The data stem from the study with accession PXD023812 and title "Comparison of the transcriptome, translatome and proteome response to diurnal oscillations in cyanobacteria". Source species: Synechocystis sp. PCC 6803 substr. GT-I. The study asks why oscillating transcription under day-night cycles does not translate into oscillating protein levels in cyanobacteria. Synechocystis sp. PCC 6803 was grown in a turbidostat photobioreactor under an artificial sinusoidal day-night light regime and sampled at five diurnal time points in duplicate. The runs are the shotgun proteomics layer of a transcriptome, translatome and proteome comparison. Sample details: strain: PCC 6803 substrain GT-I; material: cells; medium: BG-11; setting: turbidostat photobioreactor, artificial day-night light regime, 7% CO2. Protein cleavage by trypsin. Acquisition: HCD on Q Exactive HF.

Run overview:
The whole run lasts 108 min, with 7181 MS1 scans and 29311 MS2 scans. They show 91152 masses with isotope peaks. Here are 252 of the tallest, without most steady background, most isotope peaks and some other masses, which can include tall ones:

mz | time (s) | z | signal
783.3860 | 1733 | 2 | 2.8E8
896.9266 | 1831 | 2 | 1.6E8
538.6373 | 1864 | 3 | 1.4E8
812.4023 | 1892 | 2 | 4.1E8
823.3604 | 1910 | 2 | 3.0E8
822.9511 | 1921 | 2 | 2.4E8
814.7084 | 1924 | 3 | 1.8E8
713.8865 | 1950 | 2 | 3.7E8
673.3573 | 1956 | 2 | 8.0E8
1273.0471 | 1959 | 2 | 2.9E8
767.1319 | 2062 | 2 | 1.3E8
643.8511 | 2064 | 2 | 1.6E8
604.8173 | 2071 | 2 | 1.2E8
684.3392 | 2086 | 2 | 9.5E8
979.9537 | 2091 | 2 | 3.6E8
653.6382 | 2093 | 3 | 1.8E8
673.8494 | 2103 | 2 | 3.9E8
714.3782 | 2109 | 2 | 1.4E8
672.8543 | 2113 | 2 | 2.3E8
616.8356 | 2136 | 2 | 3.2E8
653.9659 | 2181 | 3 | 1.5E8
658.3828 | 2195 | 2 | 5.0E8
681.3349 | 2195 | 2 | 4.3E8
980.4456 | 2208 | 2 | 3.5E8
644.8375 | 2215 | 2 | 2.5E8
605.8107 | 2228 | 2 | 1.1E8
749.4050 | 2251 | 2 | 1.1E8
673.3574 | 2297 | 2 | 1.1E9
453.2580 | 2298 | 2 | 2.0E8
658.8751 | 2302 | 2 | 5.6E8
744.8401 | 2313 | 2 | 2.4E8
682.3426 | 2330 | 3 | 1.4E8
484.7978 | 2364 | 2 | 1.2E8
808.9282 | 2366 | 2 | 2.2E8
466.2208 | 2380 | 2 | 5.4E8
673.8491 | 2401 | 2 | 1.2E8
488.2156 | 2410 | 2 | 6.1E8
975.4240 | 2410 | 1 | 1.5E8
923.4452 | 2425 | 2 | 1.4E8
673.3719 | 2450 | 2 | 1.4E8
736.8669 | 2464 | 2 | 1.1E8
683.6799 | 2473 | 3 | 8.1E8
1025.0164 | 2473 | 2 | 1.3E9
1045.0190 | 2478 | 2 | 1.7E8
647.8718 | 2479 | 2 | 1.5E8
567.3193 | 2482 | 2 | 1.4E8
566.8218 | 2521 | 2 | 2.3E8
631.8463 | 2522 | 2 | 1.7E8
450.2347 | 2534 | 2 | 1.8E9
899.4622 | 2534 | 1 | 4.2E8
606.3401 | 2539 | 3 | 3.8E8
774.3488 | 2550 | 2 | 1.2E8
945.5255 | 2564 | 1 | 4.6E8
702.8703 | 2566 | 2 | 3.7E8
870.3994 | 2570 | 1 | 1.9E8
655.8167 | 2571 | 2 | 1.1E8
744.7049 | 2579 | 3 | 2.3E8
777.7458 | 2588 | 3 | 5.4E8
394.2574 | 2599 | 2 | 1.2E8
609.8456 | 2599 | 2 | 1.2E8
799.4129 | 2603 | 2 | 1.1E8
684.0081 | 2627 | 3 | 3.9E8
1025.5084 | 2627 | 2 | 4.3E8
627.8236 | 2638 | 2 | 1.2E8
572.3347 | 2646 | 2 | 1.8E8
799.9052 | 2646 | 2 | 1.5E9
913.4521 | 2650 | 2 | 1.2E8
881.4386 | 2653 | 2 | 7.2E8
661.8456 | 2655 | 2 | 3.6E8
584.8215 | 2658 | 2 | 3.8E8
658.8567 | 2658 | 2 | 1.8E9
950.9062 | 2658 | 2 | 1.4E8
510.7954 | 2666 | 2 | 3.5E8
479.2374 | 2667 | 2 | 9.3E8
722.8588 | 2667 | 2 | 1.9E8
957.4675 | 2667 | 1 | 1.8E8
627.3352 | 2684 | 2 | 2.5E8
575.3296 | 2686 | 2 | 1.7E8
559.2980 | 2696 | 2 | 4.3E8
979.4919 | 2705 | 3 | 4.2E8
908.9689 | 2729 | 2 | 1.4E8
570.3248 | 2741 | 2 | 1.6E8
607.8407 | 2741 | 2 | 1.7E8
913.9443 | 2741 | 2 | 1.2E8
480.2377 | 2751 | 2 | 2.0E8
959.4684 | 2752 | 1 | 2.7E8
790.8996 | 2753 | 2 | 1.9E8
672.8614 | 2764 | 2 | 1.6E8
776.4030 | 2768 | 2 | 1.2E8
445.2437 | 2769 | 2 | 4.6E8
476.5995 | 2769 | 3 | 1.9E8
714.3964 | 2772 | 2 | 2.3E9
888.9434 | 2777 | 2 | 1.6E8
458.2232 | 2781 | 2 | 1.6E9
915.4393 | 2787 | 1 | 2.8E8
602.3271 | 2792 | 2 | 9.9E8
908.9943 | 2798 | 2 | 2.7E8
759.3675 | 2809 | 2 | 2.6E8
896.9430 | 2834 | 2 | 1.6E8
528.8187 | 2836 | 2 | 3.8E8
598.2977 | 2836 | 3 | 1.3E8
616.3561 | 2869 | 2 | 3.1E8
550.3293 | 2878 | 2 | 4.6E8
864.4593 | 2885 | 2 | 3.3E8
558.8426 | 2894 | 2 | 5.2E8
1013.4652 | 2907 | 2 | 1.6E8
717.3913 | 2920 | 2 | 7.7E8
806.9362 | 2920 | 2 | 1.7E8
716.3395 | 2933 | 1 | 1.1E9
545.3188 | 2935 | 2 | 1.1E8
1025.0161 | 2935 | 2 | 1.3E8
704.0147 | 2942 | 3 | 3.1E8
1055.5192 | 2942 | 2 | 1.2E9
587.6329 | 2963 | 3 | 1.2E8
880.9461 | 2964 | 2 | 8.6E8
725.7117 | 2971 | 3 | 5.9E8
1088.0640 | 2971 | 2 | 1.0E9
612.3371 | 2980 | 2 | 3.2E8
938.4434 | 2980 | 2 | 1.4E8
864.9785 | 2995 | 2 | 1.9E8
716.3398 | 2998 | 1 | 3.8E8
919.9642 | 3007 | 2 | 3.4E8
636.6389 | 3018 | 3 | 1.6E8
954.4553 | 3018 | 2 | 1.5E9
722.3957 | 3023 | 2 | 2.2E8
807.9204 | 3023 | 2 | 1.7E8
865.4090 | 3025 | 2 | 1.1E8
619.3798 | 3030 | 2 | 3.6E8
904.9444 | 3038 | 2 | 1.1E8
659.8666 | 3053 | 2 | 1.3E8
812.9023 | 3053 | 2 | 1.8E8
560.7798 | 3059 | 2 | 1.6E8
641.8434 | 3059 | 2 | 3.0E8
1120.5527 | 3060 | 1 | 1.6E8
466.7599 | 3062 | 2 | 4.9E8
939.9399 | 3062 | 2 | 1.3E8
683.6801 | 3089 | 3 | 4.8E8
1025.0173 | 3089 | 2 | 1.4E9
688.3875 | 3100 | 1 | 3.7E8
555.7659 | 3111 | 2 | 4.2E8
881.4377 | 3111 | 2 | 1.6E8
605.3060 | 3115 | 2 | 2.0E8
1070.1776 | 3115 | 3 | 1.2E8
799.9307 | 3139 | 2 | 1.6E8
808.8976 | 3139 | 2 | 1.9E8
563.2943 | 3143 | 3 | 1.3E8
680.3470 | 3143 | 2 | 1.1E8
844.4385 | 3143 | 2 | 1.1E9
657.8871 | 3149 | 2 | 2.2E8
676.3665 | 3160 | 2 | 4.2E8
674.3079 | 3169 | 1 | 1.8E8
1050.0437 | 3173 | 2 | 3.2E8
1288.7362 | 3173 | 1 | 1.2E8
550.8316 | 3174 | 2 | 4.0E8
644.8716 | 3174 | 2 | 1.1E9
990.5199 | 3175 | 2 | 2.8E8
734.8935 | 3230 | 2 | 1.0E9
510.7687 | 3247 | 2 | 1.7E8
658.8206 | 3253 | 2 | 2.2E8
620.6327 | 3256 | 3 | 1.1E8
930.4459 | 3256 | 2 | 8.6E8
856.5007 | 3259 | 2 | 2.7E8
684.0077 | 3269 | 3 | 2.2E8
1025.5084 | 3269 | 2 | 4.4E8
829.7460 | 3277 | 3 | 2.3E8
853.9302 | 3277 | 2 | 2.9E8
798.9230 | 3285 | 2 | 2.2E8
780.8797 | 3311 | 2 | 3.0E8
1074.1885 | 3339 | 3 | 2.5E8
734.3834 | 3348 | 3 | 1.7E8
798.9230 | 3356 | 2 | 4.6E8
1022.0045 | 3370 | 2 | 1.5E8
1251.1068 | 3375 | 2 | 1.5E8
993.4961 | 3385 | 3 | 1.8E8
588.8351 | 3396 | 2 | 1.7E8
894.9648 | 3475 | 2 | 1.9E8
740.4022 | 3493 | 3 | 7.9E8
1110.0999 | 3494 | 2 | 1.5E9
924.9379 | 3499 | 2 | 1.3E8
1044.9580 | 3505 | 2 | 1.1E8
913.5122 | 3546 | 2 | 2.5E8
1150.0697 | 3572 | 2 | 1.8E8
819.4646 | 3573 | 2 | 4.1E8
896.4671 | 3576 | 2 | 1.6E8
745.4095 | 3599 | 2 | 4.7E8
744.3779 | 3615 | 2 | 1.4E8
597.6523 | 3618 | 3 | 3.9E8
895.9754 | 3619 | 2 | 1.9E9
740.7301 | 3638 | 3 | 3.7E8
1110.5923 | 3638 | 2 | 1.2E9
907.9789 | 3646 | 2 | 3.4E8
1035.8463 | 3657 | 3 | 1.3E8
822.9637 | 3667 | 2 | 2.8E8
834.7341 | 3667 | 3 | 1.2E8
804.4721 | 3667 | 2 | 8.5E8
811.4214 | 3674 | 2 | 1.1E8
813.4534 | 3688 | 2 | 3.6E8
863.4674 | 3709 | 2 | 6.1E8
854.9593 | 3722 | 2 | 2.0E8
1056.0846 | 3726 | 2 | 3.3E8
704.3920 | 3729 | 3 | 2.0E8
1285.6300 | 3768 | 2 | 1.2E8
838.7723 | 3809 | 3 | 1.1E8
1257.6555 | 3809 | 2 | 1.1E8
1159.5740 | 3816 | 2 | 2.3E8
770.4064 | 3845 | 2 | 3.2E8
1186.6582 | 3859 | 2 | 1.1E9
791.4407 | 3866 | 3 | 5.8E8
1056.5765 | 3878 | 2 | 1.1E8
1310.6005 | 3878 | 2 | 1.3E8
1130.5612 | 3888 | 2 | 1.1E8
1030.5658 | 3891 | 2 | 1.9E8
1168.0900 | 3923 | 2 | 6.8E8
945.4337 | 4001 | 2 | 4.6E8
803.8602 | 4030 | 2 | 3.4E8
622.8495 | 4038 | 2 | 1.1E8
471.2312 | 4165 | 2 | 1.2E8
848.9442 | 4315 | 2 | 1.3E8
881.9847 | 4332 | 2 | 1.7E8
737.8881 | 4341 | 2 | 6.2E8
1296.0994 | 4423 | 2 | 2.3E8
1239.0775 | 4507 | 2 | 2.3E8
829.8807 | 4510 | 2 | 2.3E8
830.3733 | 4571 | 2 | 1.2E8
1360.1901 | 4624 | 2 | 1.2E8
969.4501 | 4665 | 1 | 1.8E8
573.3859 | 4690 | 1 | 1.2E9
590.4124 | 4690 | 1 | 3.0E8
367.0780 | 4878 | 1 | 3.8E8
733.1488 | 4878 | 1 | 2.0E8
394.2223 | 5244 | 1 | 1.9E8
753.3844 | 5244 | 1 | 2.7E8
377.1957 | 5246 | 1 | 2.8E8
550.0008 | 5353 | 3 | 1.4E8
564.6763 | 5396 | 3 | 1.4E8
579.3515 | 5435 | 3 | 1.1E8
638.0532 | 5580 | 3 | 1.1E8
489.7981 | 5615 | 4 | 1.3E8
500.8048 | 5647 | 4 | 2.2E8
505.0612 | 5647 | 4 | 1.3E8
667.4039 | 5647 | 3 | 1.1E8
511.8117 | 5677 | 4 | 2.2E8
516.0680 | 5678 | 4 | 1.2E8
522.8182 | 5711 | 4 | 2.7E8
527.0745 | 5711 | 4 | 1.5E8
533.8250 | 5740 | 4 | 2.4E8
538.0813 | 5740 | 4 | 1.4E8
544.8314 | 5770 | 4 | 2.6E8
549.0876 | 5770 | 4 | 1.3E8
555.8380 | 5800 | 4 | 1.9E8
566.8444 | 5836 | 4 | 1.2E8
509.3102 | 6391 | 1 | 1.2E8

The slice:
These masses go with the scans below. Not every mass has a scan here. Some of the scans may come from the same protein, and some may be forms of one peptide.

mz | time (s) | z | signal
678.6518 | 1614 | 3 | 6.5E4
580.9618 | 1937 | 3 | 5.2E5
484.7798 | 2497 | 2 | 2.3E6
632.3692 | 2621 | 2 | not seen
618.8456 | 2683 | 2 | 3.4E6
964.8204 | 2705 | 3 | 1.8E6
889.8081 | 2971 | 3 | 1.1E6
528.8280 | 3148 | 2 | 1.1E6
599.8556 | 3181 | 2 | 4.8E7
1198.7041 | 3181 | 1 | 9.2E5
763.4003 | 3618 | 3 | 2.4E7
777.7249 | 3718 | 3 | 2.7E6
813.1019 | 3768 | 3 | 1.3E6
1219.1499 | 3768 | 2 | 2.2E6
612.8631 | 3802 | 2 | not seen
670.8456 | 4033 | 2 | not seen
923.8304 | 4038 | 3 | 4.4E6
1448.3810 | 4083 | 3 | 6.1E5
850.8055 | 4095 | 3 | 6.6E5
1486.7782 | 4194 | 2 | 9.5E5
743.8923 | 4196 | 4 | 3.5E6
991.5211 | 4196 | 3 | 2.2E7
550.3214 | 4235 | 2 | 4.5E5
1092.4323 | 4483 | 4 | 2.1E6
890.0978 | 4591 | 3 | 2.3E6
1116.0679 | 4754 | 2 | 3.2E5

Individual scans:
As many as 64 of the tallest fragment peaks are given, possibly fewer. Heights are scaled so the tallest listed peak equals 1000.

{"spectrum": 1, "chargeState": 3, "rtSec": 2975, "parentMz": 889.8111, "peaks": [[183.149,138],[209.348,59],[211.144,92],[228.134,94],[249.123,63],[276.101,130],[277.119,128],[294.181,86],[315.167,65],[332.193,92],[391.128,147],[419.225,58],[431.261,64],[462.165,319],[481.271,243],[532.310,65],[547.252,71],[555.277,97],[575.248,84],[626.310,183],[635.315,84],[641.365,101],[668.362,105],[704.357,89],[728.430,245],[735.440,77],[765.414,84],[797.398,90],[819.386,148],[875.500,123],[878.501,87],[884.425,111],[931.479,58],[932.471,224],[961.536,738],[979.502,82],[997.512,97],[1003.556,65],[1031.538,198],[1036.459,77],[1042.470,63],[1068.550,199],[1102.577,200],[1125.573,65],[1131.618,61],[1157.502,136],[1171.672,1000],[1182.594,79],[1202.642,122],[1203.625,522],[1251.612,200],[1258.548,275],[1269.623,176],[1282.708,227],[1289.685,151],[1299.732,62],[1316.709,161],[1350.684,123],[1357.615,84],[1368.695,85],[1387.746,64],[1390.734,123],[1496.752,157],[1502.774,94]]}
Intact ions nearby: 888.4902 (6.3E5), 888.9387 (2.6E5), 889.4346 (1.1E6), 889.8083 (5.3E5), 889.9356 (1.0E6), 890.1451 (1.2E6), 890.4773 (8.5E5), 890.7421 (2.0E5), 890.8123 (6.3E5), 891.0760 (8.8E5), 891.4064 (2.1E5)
Fragment matches: 183.149 [internal PL-CO], 211.144 [internal PL], 228.134 [internal VQ], 294.181 [y2], 315.167 [internal SVQ], 481.271 [y8(2+)], 555.277 [internal PESQL], 626.310 [b13-H2O(2+)], 635.315 [b13(2+)], 641.365 [y11-H2O(2+)], 668.362 [internal PESQLI], 735.440 [y6], 797.398 [b7], 884.425 [b8], 961.536 [y8], 979.502 [b9-H2O], 997.512 [b9], 1068.550 [b10], 1125.573 [b11], 1171.672 [y10], 1182.594 [b12], 1251.612 [b13-H2O], 1269.623 [b13], 1282.708 [y11-NH3], 1299.732 [y11], 1350.684 [b14-H2O], 1368.695 [b14], 1496.752 [b15]
Possible identities:
#1 IANPHTYSLAGGSVQPLPESQLIFK	very high

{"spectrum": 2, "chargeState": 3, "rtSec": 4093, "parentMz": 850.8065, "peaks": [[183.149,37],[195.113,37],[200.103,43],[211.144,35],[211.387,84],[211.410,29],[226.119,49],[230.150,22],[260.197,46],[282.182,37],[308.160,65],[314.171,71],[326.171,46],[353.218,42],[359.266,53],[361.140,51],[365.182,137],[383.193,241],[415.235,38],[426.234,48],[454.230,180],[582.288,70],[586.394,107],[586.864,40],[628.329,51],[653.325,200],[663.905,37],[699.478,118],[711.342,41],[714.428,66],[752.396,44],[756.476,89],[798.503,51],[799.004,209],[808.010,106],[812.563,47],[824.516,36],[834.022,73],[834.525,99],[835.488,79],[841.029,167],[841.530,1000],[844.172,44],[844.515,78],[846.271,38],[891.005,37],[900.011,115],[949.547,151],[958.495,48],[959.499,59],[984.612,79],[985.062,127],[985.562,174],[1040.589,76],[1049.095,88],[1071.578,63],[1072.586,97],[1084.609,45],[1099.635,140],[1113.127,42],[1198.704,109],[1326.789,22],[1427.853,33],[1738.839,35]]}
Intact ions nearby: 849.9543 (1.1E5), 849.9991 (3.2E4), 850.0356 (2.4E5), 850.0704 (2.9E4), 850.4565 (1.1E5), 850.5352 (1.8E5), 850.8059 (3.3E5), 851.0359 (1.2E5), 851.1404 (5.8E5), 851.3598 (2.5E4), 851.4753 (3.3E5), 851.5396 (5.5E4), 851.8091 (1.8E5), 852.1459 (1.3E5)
Fragment matches: 200.103 [internal AQ], 230.150 [internal TK], 260.197 [y2], 308.160 [b3-H2O], 326.171 [b3], 359.266 [y3], 365.182 [b4-H2O], 383.193 [b4], 426.234 [a5], 454.230 [b5], 582.288 [b6], 586.394 [y6], 653.325 [b7], 663.905 [y13(2+)], 699.478 [y7], 714.428 [y14(2+)], 752.396 [b8], 812.563 [y8], 835.488 [y16(2+)], 891.005 [y17-H2O(2+)], 900.011 [y17(2+)], 949.547 [y18(2+)], 984.612 [y10], 985.062 [y19(2+)], 985.562 [y19(2+) M+1], 1040.589 [y20-NH3(2+)], 1049.095 [y20(2+)], 1084.609 [y21(2+)], 1099.635 [y11], 1113.127 [y22(2+)], 1198.704 [y12], 1326.789 [y13], 1427.853 [y14], 1738.839 [b17]
Possible identities:
#1 [Gln->pyro-Glu]-QLTGAQAVELETKVDGDILGGIVIK	very high

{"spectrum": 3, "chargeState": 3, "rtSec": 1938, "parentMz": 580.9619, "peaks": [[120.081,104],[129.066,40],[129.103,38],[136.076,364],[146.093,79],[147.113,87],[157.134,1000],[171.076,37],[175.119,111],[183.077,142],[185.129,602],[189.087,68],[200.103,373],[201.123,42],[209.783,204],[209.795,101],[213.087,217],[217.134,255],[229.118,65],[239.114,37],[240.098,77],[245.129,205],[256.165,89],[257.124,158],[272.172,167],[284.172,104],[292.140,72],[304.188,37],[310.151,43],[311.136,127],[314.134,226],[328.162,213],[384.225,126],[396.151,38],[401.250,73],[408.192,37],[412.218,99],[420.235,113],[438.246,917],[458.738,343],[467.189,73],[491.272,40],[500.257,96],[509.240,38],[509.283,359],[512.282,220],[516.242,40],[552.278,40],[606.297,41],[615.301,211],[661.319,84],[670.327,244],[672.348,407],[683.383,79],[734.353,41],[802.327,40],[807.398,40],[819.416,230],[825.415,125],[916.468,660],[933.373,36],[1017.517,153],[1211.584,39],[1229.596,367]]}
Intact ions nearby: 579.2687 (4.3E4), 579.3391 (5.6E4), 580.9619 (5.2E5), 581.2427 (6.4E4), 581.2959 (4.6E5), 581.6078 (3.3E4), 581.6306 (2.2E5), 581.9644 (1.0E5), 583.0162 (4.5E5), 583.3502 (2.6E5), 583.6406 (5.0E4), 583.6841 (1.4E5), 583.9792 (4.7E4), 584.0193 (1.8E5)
Fragment matches: 120.081 [imm. F], 129.103 [y1-H2O], 136.076 [imm. Y], 147.113 [y1], 157.134 [a2], 185.129 [b2], 200.103 [internal AQ], 213.087 [internal PD], 217.134 [internal PF-CO], 245.129 [internal PF], 256.165 [b3], 257.124 [internal QQ], 284.172 [y2], 292.140 [internal PGH], 314.134 [internal PDT], 328.162 [y6-NH3(2+)], 384.225 [b4], 408.192 [internal PFY], 420.235 [y4-H2O], 438.246 [y4], 458.738 [y8(2+)], 500.257 [y9-H2O(2+)], 509.240 [internal TPFY], 509.283 [y5], 512.282 [b5], 606.297 [y11-H2O(2+)], 615.301 [y11(2+)], 670.327 [y12-H2O(2+)], 672.348 [y6], 734.353 [y13-H2O(2+)], 807.398 [b8-H2O], 819.416 [y7], 825.415 [b8], 916.468 [y8], 1017.517 [y9], 1211.584 [y11-H2O], 1229.596 [y11]
Possible identities:
#1 ALAQQPDTPFYAPGHK	very high

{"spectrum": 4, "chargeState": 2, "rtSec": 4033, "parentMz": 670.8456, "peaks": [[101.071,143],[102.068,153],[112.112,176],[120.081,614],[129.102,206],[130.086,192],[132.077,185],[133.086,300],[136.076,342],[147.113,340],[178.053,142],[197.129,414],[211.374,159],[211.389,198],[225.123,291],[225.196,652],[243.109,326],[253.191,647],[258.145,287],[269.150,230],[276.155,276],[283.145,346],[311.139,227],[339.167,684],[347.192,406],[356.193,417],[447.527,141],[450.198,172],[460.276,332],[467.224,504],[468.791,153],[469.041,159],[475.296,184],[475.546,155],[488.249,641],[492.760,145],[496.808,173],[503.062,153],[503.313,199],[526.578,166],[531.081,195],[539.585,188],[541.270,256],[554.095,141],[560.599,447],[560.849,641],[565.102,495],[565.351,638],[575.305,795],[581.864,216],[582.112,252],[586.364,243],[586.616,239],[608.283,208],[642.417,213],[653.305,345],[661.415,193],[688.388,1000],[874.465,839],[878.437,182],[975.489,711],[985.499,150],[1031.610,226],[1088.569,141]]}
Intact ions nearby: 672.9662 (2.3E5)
Fragment matches: 101.071 [imm. Q], 129.102 [y1-H2O], 130.086 [y1-NH3], 147.113 [y1], 197.129 [a2], 225.123 [b2], 258.145 [y2-H2O], 276.155 [y2], 339.167 [b3], 347.192 [y3], 356.193 [internal LNQ], 450.198 [b4-NH3], 460.276 [y4], 467.224 [b4], 492.760 [y8-H2O(2+)], 575.305 [y5], 653.305 [b5], 688.388 [y6], 874.465 [y7], 985.499 [y8-NH3]
Possible identities:
#1 [Gln->pyro-Glu]-QLNQWIDLAEK	very high

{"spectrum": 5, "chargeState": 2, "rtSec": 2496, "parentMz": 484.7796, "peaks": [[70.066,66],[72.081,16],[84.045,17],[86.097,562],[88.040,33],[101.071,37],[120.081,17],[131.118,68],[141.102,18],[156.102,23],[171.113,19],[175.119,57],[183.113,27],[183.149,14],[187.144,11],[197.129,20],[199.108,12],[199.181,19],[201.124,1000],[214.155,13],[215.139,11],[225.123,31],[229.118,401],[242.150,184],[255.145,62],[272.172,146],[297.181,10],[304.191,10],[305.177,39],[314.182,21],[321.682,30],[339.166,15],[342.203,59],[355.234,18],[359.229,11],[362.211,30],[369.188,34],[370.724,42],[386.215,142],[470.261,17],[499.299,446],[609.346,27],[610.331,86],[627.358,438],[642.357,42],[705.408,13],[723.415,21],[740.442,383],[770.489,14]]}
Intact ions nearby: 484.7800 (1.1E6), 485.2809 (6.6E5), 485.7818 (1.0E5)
Fragment matches: 70.066 [imm. P], 84.045 [imm. Q-NH3], 86.097 [imm. L/I], 88.040 [a1], 101.071 [imm. Q], 175.119 [y1], 201.124 [a2], 214.155 [internal LQ-CO], 229.118 [b2], 242.150 [internal LQ], 255.145 [y2-NH3], 272.172 [y2], 314.182 [y5(2+)], 342.203 [b3], 355.234 [internal ILQ], 362.211 [y6-NH3(2+)], 369.188 [y3-NH3], 370.724 [y6(2+)], 386.215 [y3], 470.261 [b4], 499.299 [y4], 610.331 [y5-NH3], 627.358 [y5], 723.415 [y6-NH3], 740.442 [y6]
Possible identities:
#1 DILQLNPR	very high

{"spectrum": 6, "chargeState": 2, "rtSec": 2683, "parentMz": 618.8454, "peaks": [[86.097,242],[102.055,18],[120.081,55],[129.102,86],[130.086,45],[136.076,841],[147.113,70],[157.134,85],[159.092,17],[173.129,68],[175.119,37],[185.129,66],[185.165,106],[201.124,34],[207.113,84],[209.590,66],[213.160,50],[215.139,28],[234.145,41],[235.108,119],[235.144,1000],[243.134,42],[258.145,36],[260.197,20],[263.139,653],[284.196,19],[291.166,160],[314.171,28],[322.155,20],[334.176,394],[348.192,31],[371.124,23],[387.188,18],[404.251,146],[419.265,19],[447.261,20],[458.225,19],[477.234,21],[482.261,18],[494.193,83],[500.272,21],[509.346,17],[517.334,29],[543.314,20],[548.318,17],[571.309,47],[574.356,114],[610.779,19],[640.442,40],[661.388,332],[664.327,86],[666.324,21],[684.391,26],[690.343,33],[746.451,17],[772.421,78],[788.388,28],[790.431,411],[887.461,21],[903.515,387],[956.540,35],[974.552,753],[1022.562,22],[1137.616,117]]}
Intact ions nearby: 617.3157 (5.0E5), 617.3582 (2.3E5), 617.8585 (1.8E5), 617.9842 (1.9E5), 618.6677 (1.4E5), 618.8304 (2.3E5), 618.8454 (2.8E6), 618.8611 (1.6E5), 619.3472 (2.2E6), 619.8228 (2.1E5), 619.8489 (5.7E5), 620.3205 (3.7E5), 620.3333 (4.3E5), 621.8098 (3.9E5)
Fragment matches: 86.097 [imm. L/I], 102.055 [imm. E], 129.102 [y1-H2O], 130.086 [y1-NH3], 136.076 [imm. Y], 147.113 [y1], 157.134 [internal AL-CO], 185.129 [internal AL], 207.113 [internal YA-CO], 215.139 [internal LE-CO], 234.145 [y2], 235.108 [internal YA], 235.144 [a2], 243.134 [internal LE], 258.145 [internal SGL], 263.139 [b2], 284.196 [internal GLL], 291.166 [y3], 314.171 [internal ALE], 334.176 [b3], 348.192 [internal YAL], 387.188 [internal LESG], 404.251 [y4], 419.265 [a4], 447.261 [b4], 477.234 [internal YALE], 517.334 [y5], 574.356 [y6], 661.388 [y7], 772.421 [y8-H2O], 790.431 [y8], 903.515 [y9], 956.540 [y10-H2O], 974.552 [y10], 1137.616 [y11]
Possible identities:
#1 VYALESGLLGSK	very high

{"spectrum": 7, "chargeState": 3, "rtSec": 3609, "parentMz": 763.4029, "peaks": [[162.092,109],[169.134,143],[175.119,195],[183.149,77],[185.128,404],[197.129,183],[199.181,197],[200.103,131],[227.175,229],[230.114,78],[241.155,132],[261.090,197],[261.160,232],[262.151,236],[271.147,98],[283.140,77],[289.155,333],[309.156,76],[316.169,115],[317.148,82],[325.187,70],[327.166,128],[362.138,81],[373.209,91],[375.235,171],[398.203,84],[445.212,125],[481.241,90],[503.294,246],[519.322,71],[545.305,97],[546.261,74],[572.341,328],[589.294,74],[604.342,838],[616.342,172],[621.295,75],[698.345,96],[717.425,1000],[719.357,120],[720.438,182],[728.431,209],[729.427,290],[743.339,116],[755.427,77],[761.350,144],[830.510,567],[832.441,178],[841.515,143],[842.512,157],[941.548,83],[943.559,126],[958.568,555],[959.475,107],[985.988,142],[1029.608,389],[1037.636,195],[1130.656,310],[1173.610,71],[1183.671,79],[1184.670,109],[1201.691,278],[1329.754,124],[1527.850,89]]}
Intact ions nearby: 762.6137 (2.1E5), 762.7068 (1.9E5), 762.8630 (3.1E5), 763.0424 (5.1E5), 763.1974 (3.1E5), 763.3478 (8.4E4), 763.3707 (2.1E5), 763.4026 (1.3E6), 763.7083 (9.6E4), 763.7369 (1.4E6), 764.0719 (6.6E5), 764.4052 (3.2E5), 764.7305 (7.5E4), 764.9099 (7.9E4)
Fragment matches: 175.119 [y1], 185.128 [b2], 199.181 [internal LL-CO], 200.103 [internal QA], 227.175 [internal LL], 230.114 [internal TQ], 261.090 [internal ME], 262.151 [y2], 309.156 [internal PTQ-H2O], 316.169 [b3], 317.148 [internal TTN], 327.166 [internal PTQ], 362.138 [internal MET], 375.235 [y3], 398.203 [internal PTQA], 445.212 [b4], 503.294 [y4], 546.261 [b5], 604.342 [y5], 717.425 [y6], 743.339 [b7-H2O], 755.427 [y14-H2O(2+)], 761.350 [b7], 830.510 [y7], 941.548 [y8-NH3], 958.568 [y8], 1029.608 [y9], 1130.656 [y10], 1183.671 [y11-H2O], 1184.670 [y11-NH3], 1201.691 [y11], 1329.754 [y12], 1527.850 [y14]
Possible identities:
#1 AIMETTNPTQATAQLLTQLSR	very high

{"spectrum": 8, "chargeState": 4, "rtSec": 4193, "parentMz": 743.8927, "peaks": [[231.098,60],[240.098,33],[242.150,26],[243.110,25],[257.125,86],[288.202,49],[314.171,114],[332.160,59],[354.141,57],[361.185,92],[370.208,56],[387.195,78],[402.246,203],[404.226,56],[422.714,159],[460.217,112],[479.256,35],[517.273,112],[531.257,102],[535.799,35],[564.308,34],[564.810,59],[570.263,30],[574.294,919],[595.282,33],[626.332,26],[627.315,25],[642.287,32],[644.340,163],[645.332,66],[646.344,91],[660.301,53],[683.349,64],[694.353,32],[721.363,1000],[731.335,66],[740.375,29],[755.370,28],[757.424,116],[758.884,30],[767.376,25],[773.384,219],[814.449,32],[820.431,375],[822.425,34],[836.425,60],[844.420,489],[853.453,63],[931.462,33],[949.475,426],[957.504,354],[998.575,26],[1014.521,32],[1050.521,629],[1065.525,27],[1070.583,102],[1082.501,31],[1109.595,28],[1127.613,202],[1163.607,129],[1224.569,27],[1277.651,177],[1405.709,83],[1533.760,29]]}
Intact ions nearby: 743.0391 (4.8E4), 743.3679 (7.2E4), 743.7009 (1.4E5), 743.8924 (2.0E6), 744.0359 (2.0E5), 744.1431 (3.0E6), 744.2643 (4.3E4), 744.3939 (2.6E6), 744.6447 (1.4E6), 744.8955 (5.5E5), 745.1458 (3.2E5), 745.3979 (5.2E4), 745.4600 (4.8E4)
Fragment matches: 231.098 [internal TE], 242.150 [internal GLA], 243.110 [internal QN], 257.125 [internal QQ], 288.202 [y2], 314.171 [b3], 332.160 [internal PYA], 361.185 [y6(2+)], 370.208 [internal GLAQ], 402.246 [y3], 460.217 [internal PYAQ], 517.273 [y4], 531.257 [internal PYAQA], 627.315 [b6-H2O], 644.340 [internal PYAQAL], 694.353 [y12-H2O(2+)], 721.363 [y6], 755.370 [b7-H2O], 773.384 [b7], 820.431 [y7], 844.420 [b8], 931.462 [y8-H2O], 949.475 [y8], 957.504 [b9], 1050.521 [y9], 1070.583 [b10], 1109.595 [b11-H2O], 1127.613 [b11], 1163.607 [y10], 1277.651 [y11], 1405.709 [y12], 1533.760 [y13]
Possible identities:
#1 IAEPYAQALIGLAQQQNLTEVFGDNLR	very high

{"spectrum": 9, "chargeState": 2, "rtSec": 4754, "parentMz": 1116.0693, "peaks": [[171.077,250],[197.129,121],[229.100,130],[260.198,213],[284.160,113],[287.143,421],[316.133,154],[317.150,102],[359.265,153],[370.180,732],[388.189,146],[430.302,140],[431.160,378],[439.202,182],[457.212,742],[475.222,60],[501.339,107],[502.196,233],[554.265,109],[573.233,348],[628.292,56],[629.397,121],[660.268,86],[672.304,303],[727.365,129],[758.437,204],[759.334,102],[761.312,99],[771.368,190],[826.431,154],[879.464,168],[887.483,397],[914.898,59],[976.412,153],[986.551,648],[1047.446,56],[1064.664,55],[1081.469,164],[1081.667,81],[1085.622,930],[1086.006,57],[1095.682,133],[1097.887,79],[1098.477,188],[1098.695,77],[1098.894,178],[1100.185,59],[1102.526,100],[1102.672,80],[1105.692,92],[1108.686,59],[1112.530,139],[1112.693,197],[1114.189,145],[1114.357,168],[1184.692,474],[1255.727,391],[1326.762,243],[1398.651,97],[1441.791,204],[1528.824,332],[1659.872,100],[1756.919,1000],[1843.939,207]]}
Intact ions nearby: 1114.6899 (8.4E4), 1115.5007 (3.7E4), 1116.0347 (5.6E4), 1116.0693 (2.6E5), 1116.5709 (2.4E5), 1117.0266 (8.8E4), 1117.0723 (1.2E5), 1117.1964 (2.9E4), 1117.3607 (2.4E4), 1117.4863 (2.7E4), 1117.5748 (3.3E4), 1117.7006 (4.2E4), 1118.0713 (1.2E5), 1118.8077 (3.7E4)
Fragment matches: 229.100 [internal PM], 260.198 [y2], 287.143 [b2], 316.133 [internal SPM], 359.265 [y3], 370.180 [b3-H2O], 388.189 [b3], 430.302 [y4], 431.160 [internal PMSD], 457.212 [b4-H2O], 475.222 [b4], 501.339 [y5], 502.196 [internal PMSDA], 554.265 [b5-H2O], 573.233 [internal PMSDAA], 629.397 [y6], 758.437 [y7], 887.483 [y8], 976.412 [b9], 986.551 [y9], 1047.446 [b10], 1085.622 [y10], 1184.692 [y11], 1255.727 [y12], 1326.762 [y13], 1441.791 [y14], 1528.824 [y15], 1659.872 [y16], 1756.919 [y17], 1843.939 [y18]
Possible identities:
#1 [Acetyl]-MLTSPMSDAAVVVEEQAAVLK	very high

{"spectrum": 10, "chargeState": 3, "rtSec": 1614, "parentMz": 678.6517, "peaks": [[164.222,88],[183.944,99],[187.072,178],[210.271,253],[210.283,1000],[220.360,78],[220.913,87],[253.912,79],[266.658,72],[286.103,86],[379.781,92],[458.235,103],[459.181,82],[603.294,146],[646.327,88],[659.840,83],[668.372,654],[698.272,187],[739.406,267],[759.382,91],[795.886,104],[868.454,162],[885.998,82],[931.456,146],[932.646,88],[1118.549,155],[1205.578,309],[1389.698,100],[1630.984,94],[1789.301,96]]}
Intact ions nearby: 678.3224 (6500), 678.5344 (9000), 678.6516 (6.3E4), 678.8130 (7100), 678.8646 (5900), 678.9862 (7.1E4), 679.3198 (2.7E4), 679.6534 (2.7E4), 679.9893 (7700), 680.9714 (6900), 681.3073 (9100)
Fragment matches: 187.072 [internal EG], 458.235 [y4], 603.294 [y11(2+)], 659.840 [y12(2+)], 668.372 [y6], 698.272 [b7-H2O], 739.406 [y7], 795.886 [y15(2+)], 868.454 [y8], 1118.549 [y10], 1205.578 [y11]
Possible identities:
#1 QEGESGQISSYEAPIHSSK	high

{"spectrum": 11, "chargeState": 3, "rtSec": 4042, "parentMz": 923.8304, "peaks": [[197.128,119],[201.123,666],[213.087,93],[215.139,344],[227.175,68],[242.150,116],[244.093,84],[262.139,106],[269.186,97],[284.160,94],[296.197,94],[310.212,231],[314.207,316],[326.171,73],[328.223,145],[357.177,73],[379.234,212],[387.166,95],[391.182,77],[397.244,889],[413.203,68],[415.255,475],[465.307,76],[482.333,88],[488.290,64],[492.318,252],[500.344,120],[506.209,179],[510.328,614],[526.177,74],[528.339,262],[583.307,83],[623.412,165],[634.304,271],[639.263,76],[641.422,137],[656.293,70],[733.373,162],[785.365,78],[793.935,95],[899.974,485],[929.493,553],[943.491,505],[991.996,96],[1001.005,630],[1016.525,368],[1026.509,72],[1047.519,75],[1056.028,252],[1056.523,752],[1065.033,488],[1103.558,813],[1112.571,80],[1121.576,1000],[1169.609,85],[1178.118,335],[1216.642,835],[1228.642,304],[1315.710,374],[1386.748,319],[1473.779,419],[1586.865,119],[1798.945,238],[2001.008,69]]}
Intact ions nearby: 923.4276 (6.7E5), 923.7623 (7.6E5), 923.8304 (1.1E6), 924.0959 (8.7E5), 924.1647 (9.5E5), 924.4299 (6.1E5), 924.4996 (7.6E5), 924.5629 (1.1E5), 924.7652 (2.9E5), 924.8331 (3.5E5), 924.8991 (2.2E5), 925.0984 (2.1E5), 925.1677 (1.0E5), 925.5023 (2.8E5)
Fragment matches: 197.128 [internal PV], 201.123 [b2], 213.087 [internal PD], 215.139 [internal LT], 227.175 [internal LL], 242.150 [internal LQ], 244.093 [internal QD], 262.139 [y2], 284.160 [internal SPV], 296.197 [b3-H2O], 310.212 [internal LLT-H2O], 314.207 [b3], 326.171 [internal PDL], 328.223 [internal LLT], 357.177 [internal LQD], 391.182 [y3], 397.244 [b4-H2O], 413.203 [internal SPDL], 415.255 [b4], 500.344 [a5], 506.209 [y4], 510.328 [b5-H2O], 528.339 [b5], 583.307 [internal PDLSAV], 623.412 [b6-H2O], 634.304 [y5], 641.422 [b6], 733.373 [y6], 793.935 [y15(2+)], 899.974 [y17(2+)], 929.493 [y8], 943.491 [y18(2+)], 991.996 [y19-H2O(2+)], 1001.005 [y19(2+)], 1016.525 [y9], 1056.028 [y20-H2O(2+)], 1056.523 [y20-NH3(2+)], 1065.033 [y20(2+)], 1103.558 [y10], 1112.571 [y21-H2O(2+)], 1121.576 [y21(2+)], 1169.609 [y22-NH3(2+)], 1178.118 [y22(2+)], 1216.642 [y11], 1228.642 [y23(2+)], 1315.710 [y12], 1386.748 [y13], 1473.779 [y14], 1586.865 [y15], 1798.945 [y17], 2001.008 [y19]
Possible identities:
#1 SLLTLLQDSPDLSAVLSSPVVKDEDK	very high

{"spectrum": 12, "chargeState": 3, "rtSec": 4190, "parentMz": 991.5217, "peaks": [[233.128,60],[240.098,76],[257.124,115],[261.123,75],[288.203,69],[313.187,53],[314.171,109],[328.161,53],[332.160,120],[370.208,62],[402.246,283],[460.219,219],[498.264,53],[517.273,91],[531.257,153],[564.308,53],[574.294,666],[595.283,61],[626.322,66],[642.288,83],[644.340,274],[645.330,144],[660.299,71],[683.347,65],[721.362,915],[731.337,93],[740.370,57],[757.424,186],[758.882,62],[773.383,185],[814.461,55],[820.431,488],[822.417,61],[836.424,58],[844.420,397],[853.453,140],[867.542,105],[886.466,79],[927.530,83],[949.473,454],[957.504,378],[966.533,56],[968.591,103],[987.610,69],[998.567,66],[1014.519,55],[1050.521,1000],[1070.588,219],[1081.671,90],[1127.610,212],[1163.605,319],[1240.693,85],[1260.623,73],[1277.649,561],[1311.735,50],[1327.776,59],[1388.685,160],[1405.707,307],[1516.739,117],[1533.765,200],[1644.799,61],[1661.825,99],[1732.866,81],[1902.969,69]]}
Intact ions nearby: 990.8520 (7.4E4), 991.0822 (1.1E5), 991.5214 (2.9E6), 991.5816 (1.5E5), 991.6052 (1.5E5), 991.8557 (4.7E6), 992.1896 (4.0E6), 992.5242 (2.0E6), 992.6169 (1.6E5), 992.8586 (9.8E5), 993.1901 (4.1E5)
The same neutral mass as scan 8, at another charge and at about the same time. Recurring here: scan 8's y6, y7, y8, y9, y10, y11, y12 and y13.
Fragment matches: 233.128 [internal PY-CO], 257.124 [internal QQ], 261.123 [internal PY], 288.203 [y2], 313.187 [internal QAL], 314.171 [b3], 328.161 [internal AQQ], 332.160 [internal PYA], 370.208 [internal GLAQ], 402.246 [y3], 460.219 [internal PYAQ], 517.273 [y4], 531.257 [internal PYAQA], 644.340 [internal PYAQAL], 645.330 [b6], 721.362 [y6], 773.383 [b7], 820.431 [y7], 822.417 [y14-H2O(2+)], 844.420 [b8], 949.473 [y8], 957.504 [b9], 1050.521 [y9], 1070.588 [b10], 1127.610 [b11], 1163.605 [y10], 1240.693 [b12], 1260.623 [y11-NH3], 1277.649 [y11], 1311.735 [b13], 1388.685 [y12-NH3], 1405.707 [y12], 1516.739 [y13-NH3], 1533.765 [y13], 1644.799 [y14-NH3], 1661.825 [y14], 1732.866 [y15], 1902.969 [y17]
Possible identities:
#1 IAEPYAQALIGLAQQQNLTEVFGDNLR	very high

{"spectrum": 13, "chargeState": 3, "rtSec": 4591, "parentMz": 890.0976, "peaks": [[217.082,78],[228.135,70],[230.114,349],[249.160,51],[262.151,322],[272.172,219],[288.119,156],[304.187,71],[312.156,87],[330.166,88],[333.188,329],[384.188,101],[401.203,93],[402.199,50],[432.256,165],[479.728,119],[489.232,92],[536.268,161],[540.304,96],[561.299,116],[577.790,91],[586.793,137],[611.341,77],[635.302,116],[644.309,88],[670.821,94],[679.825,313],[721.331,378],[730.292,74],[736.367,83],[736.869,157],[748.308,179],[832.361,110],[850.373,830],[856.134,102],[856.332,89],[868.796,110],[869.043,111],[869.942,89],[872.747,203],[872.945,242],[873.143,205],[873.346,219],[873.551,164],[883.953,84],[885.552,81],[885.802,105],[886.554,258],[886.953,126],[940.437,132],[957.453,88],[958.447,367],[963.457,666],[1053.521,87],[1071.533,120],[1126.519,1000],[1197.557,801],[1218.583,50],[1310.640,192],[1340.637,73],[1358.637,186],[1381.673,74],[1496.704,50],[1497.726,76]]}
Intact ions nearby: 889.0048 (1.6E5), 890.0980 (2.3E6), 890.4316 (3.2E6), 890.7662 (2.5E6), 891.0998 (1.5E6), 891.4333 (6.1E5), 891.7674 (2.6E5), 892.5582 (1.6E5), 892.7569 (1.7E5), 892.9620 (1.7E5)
Fragment matches: 217.082 [internal TD], 230.114 [b2], 262.151 [y2], 288.119 [internal TDA], 312.156 [internal LTD-H2O], 330.166 [internal LTD], 333.188 [y3], 384.188 [b4-H2O], 401.203 [internal LTDA], 402.199 [b4], 432.256 [y4], 489.232 [b5], 540.304 [internal PILTD], 561.299 [y5], 611.341 [internal PILTDA], 721.331 [y6], 748.308 [b8], 832.361 [y7-H2O], 850.373 [y7], 940.437 [b10-H2O], 958.447 [b10], 963.457 [y8], 1053.521 [b11-H2O], 1071.533 [b11], 1126.519 [y9], 1197.557 [y10], 1310.640 [y11], 1340.637 [b14-H2O], 1358.637 [b14], 1381.673 [y12], 1496.704 [y13]
Possible identities:
#1 TQTASN[Deamidated]GSPILTDALAYLEC[Carbamidomethyl]EVASR	high

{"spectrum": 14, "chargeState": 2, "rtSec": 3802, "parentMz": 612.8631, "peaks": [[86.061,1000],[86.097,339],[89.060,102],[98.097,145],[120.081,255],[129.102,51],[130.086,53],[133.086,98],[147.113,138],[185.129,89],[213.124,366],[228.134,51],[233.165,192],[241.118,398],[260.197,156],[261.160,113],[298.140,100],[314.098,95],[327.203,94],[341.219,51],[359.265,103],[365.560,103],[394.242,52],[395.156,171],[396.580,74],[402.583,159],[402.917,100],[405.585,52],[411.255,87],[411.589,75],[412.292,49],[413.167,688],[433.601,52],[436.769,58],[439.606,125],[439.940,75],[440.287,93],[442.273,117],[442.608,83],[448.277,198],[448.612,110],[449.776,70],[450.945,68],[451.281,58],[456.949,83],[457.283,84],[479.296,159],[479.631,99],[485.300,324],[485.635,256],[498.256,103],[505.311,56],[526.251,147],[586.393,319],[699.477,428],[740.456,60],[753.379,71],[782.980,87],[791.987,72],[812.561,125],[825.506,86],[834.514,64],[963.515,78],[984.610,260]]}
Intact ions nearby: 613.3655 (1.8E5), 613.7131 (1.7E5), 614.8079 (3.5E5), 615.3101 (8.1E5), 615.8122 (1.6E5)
Relative to scan 2, this peptide measures about 1325.69 Da lighter. Recurring here: scan 2's y2, y3, y6, y7, y8 and y10.
Fragment matches: 86.097 [imm. L/I], 98.097 [a1], 129.102 [y1-H2O], 130.086 [y1-NH3], 147.113 [y1], 213.124 [a2], 228.134 [internal LGG], 241.118 [b2], 260.197 [y2], 298.140 [b3], 327.203 [internal GGIV], 341.219 [internal ILGG], 359.265 [y3], 395.156 [b4-H2O], 413.167 [b4], 498.256 [a5], 526.251 [b5], 586.393 [y6], 699.477 [y7], 753.379 [b8], 812.561 [y8], 984.610 [y10]
Possible identities:
#1 [Delta:H(2)C(2)]-VDGDILGGIVIK	high

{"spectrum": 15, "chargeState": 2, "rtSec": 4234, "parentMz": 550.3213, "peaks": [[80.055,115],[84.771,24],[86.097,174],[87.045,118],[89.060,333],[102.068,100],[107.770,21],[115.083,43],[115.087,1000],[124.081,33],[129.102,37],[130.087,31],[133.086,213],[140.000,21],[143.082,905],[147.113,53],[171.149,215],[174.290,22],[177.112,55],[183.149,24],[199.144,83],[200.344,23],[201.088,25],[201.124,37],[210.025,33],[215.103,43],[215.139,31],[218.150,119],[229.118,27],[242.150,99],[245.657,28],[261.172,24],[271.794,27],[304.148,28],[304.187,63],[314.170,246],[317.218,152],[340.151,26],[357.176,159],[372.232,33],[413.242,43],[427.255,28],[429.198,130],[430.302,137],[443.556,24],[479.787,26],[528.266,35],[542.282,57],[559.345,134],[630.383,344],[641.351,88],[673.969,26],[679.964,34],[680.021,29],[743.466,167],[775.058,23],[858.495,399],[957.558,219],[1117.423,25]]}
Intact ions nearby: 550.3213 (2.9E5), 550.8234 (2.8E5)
Fragment matches: -
Possible identities: unassigned

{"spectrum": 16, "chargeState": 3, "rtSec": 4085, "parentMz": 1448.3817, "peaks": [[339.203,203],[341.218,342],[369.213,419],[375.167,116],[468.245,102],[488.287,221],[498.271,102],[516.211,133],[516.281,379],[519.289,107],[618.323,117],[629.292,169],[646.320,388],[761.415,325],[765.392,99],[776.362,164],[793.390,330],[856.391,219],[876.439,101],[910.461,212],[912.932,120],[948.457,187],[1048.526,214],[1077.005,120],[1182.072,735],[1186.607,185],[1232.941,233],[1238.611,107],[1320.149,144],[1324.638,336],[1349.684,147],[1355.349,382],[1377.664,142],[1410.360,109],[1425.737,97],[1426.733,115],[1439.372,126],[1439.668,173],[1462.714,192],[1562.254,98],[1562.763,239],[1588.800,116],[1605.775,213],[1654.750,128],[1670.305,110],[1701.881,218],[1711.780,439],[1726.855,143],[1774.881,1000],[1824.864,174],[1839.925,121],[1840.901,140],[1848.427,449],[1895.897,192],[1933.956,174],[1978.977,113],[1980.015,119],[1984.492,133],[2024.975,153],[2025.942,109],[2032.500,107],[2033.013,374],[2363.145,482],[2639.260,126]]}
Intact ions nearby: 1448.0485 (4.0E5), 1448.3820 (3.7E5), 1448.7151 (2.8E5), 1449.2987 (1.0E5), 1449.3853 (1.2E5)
Fragment matches: 339.203 [internal PLQ], 369.213 [internal PTGI], 375.167 [b3], 468.245 [internal PLQE], 516.211 [b5-NH3], 516.281 [internal PTGIF], 519.289 [y4], 618.323 [a6], 629.292 [b6-NH3], 646.320 [b6], 761.415 [y6], 765.392 [a7], 776.362 [b7-NH3], 793.390 [b7], 856.391 [y15(2+)], 876.439 [y7], 912.932 [y16(2+)], 948.457 [y17(2+)], 1048.526 [y9], 1077.005 [y19(2+)], 1182.072 [y21(2+)], 1238.611 [y22(2+)], 1320.149 [y23(2+)], 1324.638 [y11], 1355.349 [y37(3+)], 1377.664 [y24(2+)], 1439.668 [y12], 1462.714 [y26(2+)], 1562.254 [y28(2+)], 1562.763 [y28(2+) M+1], 1605.775 [y29(2+)], 1654.750 [y14], 1711.780 [y15], 1774.881 [y32(2+)], 1824.864 [y16], 1848.427 [y33(2+)], 1895.897 [y17], 1978.977 [b18], 2032.500 [y37(2+)], 2033.013 [y37(2+) M+1], 2363.145 [y21], 2639.260 [y23]
Possible identities:
#1 NYPTGIFPLQSAQGIDYLPLQEALGSQDFETADEITRDK with an M+2 precursor	very high

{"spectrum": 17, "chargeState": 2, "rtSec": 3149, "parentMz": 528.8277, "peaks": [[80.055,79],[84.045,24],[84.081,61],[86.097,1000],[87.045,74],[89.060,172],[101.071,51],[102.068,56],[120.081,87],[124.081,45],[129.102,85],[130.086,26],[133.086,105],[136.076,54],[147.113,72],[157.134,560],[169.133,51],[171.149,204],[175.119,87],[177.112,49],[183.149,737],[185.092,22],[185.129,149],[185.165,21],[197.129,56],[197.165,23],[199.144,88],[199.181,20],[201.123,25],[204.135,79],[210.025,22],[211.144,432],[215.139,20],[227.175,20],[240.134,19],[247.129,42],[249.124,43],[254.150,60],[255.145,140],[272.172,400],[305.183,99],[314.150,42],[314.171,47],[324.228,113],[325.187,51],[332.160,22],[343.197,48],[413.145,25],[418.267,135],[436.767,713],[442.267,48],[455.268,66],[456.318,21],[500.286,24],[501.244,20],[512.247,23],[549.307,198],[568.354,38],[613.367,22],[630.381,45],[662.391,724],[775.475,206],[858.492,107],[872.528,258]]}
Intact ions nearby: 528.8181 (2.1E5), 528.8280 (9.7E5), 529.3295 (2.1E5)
Fragment matches: 84.081 [imm. K-NH3], 86.097 [imm. L/I], 129.102 [y1-H2O], 130.086 [y1-NH3], 147.113 [y1], 157.134 [a2], 183.149 [internal IP-CO], 185.129 [b2], 197.129 [internal LT-H2O], 199.181 [internal II-CO], 204.135 [y2], 211.144 [internal IP], 215.139 [internal LT], 227.175 [internal II], 305.183 [y3], 324.228 [internal IPI], 418.267 [y4], 436.767 [y8(2+)], 455.268 [internal PIIM], 549.307 [y5], 568.354 [internal PIIML], 662.391 [y6], 775.475 [y7], 872.528 [y8]
Possible identities:
#1 AIPIIMLTGK	very high

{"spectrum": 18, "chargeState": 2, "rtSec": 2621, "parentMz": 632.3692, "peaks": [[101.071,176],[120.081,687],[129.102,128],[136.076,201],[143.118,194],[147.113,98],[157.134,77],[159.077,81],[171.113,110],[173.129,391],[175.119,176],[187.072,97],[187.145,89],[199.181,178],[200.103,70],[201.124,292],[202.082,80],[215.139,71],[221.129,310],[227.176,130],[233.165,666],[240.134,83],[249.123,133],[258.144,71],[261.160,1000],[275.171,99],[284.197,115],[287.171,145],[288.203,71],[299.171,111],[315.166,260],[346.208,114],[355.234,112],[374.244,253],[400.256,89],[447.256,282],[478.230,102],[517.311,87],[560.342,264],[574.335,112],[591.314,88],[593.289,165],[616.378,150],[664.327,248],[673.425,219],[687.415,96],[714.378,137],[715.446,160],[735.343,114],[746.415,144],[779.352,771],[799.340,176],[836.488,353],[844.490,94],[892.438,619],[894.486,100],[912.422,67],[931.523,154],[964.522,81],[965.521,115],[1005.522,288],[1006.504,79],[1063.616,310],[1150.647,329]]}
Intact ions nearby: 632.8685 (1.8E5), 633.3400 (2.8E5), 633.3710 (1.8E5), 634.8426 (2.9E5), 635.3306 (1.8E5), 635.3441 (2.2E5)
Fragment matches: 101.071 [imm. Q], 129.102 [y1-H2O], 136.076 [imm. Y], 147.113 [y1], 173.129 [a2], 201.124 [b2], 202.082 [internal SGG], 240.134 [b3-H2O], 258.144 [b3], 275.171 [y2], 287.171 [a4], 315.166 [b4], 346.208 [y3], 447.256 [y4], 560.342 [y5], 591.314 [b6], 673.425 [y6], 836.488 [y7], 1063.616 [y10], 1150.647 [y11]
Possible identities:
#1 ISGGLYIITAQK	very high

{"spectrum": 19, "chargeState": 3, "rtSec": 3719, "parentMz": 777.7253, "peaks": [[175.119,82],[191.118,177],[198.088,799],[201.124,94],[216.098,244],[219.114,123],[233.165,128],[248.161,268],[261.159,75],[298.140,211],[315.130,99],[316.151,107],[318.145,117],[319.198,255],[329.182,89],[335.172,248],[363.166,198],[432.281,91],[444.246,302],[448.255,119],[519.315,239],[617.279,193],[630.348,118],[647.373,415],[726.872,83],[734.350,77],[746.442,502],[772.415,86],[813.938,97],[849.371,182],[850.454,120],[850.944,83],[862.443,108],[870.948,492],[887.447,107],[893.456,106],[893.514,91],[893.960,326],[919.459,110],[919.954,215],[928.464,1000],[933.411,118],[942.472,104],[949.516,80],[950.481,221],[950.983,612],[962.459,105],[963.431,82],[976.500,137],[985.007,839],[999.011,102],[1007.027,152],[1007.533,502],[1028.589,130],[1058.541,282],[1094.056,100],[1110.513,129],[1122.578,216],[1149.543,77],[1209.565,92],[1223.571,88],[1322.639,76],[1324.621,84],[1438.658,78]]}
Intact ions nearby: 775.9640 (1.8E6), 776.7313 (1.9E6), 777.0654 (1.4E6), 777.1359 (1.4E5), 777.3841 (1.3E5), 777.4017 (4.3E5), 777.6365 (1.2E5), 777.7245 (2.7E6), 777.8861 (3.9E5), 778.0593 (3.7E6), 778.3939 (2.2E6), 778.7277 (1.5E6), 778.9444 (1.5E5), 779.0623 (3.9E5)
Fragment matches: 191.118 [internal AF-CO], 198.088 [b3-H2O], 201.124 [internal TV], 216.098 [b3], 219.114 [internal AF], 233.165 [internal FL-CO], 248.161 [y2], 261.159 [internal FL], 298.140 [internal TVD-H2O], 316.151 [internal TVD], 319.198 [y3], 329.182 [internal QSL], 335.172 [a4], 363.166 [b4], 432.281 [y4], 519.315 [y5], 630.348 [y6-NH3], 647.373 [y6], 726.872 [y13-NH3(2+)], 746.442 [y7], 862.443 [y15-NH3(2+)], 870.948 [y15(2+)], 893.514 [y8], 919.459 [y16-H2O(2+)], 919.954 [y16-NH3(2+)], 928.464 [y16(2+)], 976.500 [y17-NH3(2+)], 985.007 [y17(2+)], 1058.541 [y18(2+)], 1094.056 [y19(2+)], 1110.513 [b10], 1122.578 [y10], 1324.621 [b12], 1438.658 [b13]
Possible identities:
#1 GSAFLN[Deamidated]DRFTVDNFVQSLATK	very high

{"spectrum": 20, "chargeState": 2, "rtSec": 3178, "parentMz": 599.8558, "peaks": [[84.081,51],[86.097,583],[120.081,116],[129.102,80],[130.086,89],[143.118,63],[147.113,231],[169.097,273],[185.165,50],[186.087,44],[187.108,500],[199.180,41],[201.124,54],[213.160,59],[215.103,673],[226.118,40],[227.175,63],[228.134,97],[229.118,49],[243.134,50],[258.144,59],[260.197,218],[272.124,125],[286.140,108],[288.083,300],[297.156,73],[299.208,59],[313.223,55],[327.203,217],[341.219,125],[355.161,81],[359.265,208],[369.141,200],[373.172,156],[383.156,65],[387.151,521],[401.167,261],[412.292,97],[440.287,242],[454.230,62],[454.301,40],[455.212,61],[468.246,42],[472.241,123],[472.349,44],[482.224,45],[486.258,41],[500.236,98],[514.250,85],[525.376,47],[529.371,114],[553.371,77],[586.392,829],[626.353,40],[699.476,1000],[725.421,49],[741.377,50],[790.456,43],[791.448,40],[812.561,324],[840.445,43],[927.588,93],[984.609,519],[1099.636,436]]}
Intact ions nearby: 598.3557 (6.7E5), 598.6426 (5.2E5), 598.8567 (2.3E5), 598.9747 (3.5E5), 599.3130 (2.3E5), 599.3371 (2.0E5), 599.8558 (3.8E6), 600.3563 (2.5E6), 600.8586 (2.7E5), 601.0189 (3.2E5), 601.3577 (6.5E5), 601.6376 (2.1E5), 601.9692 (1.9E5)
Compared with scan 14, this peptide measures about 26.01 Da lighter. The peaks in common include scan 14's y1, y2, y3, y6, y7, y8 and y10. Moved by the same mass: that scan's b2 to 215.103, b3 to 272.124, b4 to 387.151, b5 to 500.236.
Fragment matches: 84.081 [imm. K-NH3], 86.097 [imm. L/I], 129.102 [y1-H2O], 130.086 [y1-NH3], 147.113 [y1], 185.165 [internal IV-CO], 187.108 [a2], 199.180 [internal IL-CO], 201.124 [internal DI-CO], 213.160 [internal IV], 215.103 [b2], 227.175 [internal IL], 228.134 [internal LGG], 229.118 [internal DI], 260.197 [y2], 272.124 [b3], 286.140 [internal GDI], 288.083 [internal DGD], 327.203 [internal GGIV], 341.219 [internal ILGG], 359.265 [y3], 369.141 [b4-H2O], 387.151 [b4], 401.167 [internal DGDI], 472.241 [a5], 472.349 [y4], 482.224 [b5-H2O], 500.236 [b5], 529.371 [y5], 586.392 [y6], 699.476 [y7], 812.561 [y8], 840.445 [b9], 927.588 [y9], 984.609 [y10], 1099.636 [y11]
Possible identities:
#1 VDGDILGGIVIK	very high

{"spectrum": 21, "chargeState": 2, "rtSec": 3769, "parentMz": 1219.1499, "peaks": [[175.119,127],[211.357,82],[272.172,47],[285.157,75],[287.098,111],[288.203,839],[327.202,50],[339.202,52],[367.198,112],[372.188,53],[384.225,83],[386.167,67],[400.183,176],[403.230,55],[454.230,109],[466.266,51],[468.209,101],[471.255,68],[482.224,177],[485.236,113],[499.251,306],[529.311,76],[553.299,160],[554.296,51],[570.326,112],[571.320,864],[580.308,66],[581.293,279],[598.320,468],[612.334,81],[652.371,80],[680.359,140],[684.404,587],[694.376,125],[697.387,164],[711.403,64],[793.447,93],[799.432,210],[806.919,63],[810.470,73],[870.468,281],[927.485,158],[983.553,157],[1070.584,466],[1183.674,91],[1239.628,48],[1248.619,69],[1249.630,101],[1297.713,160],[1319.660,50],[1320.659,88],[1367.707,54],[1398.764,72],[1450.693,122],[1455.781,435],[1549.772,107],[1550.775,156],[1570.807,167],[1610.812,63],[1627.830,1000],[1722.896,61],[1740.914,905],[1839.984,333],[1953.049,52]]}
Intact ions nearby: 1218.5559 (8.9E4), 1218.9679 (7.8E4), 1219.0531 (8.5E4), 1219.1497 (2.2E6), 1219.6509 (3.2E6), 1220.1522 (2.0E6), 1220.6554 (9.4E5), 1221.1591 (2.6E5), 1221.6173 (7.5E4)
Fragment matches: 175.119 [y1], 285.157 [internal GNL], 287.098 [internal DGN], 288.203 [y2], 327.202 [internal NLV], 384.225 [internal GNLV], 386.167 [internal VDGN], 400.183 [internal DGNL], 403.230 [y3], 468.209 [b5-NH3], 485.236 [b5], 554.296 [y5-NH3], 570.326 [a6], 571.320 [y5], 580.308 [b6-H2O], 581.293 [b6-NH3], 598.320 [b6], 680.359 [b7-NH3], 684.404 [y6], 697.387 [b7], 793.447 [b8-NH3], 799.432 [y7], 810.470 [b8], 870.468 [y8], 983.553 [y9], 1070.584 [y10], 1183.674 [y11], 1297.713 [y12], 1367.707 [b14], 1398.764 [y13], 1455.781 [y14], 1570.807 [y15], 1610.812 [y16-NH3], 1627.830 [y16], 1722.896 [y17-H2O], 1740.914 [y17], 1839.984 [y18], 1953.049 [y19]
Possible identities:
#1 VVDGNLVLGDGTNISLADLPADIR	very high

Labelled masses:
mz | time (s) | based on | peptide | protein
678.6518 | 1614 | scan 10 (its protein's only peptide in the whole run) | QEGESGQISSYEAPIHSSK | rplX (rests on one peptide)
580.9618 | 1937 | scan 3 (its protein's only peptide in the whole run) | ALAQQPDTPFYAPGHK | cad (rests on one peptide)
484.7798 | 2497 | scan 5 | DILQLNPR | dfa1
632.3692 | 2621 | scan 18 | ISGGLYIITAQK | dfa1
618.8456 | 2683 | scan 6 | VYALESGLLGSK | thiE
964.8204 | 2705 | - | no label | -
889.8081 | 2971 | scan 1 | IANPHTYSLAGGSVQPLPESQLIFK | Slr0806 protein (P74033)
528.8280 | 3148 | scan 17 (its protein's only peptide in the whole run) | AIPIIMLTGK | PatA subfamily (P73005) (rests on one peptide)
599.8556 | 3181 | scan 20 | VDGDILGGIVIK | atpH
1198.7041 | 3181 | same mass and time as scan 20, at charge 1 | VDGDILGGIVIK | atpH
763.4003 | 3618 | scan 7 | AIMETTNPTQATAQLLTQLSR | thiE
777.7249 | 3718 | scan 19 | GSAFLN[Deamidated]DRFTVDNFVQSLATK | Slr1753 protein (P73032)
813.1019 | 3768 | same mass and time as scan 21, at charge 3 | VVDGNLVLGDGTNISLADLPADIR | Slr1753 protein (P73032)
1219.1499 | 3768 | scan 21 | VVDGNLVLGDGTNISLADLPADIR | Slr1753 protein (P73032)
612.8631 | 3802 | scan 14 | [Delta:H(2)C(2)]-VDGDILGGIVIK | atpH
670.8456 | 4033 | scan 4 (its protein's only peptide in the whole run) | [Gln->pyro-Glu]-QLNQWIDLAEK | Slr6014 protein (Q6YRT1) (rests on one peptide)
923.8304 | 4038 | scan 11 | SLLTLLQDSPDLSAVLSSPVVKDEDK | atpH
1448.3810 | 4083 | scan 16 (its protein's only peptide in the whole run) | NYPTGIFPLQSAQGIDYLPLQEALGSQDFETADEITRDK with an M+2 precursor | sll0558 (rests on one peptide)
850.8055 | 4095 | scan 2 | [Gln->pyro-Glu]-QLTGAQAVELETKVDGDILGGIVIK | atpH
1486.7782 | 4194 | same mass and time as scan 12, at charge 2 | IAEPYAQALIGLAQQQNLTEVFGDNLR | atpH
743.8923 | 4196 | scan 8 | IAEPYAQALIGLAQQQNLTEVFGDNLR | atpH
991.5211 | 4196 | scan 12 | IAEPYAQALIGLAQQQNLTEVFGDNLR | atpH
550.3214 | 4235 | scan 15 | no label | -
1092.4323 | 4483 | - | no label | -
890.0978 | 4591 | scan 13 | TQTASN[Deamidated]GSPILTDALAYLEC[Carbamidomethyl]EVASR | dfa1
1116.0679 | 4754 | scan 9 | [Acetyl]-MLTSPMSDAAVVVEEQAAVLK | Sll0413 protein (Q55114)

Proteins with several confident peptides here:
- Scans 2, 8, 11, 12, 14 and 20: 4 peptides of ATP synthase subunit delta (atpH, P27180). These scans cover residues 10-62 and 136-160 of its 185 residues.
- Scans 5, 13 and 18: 3 peptides of Diflavin flavoprotein A 1 (dfa1, Q55393). These scans cover residues 103-110, 427-438 and 513-537 of its 573 residues.
- Scans 6 and 7: 2 peptides of Thiamine-phosphate synthase (thiE, P72965). These scans cover residues 124-135 and 320-340 of its 343 residues.
- Scans 19 and 21: 2 peptides of Slr1753 protein (slr1753, P73032). These scans cover residues 1558-1578 and 1702-1725 of its 1749 residues.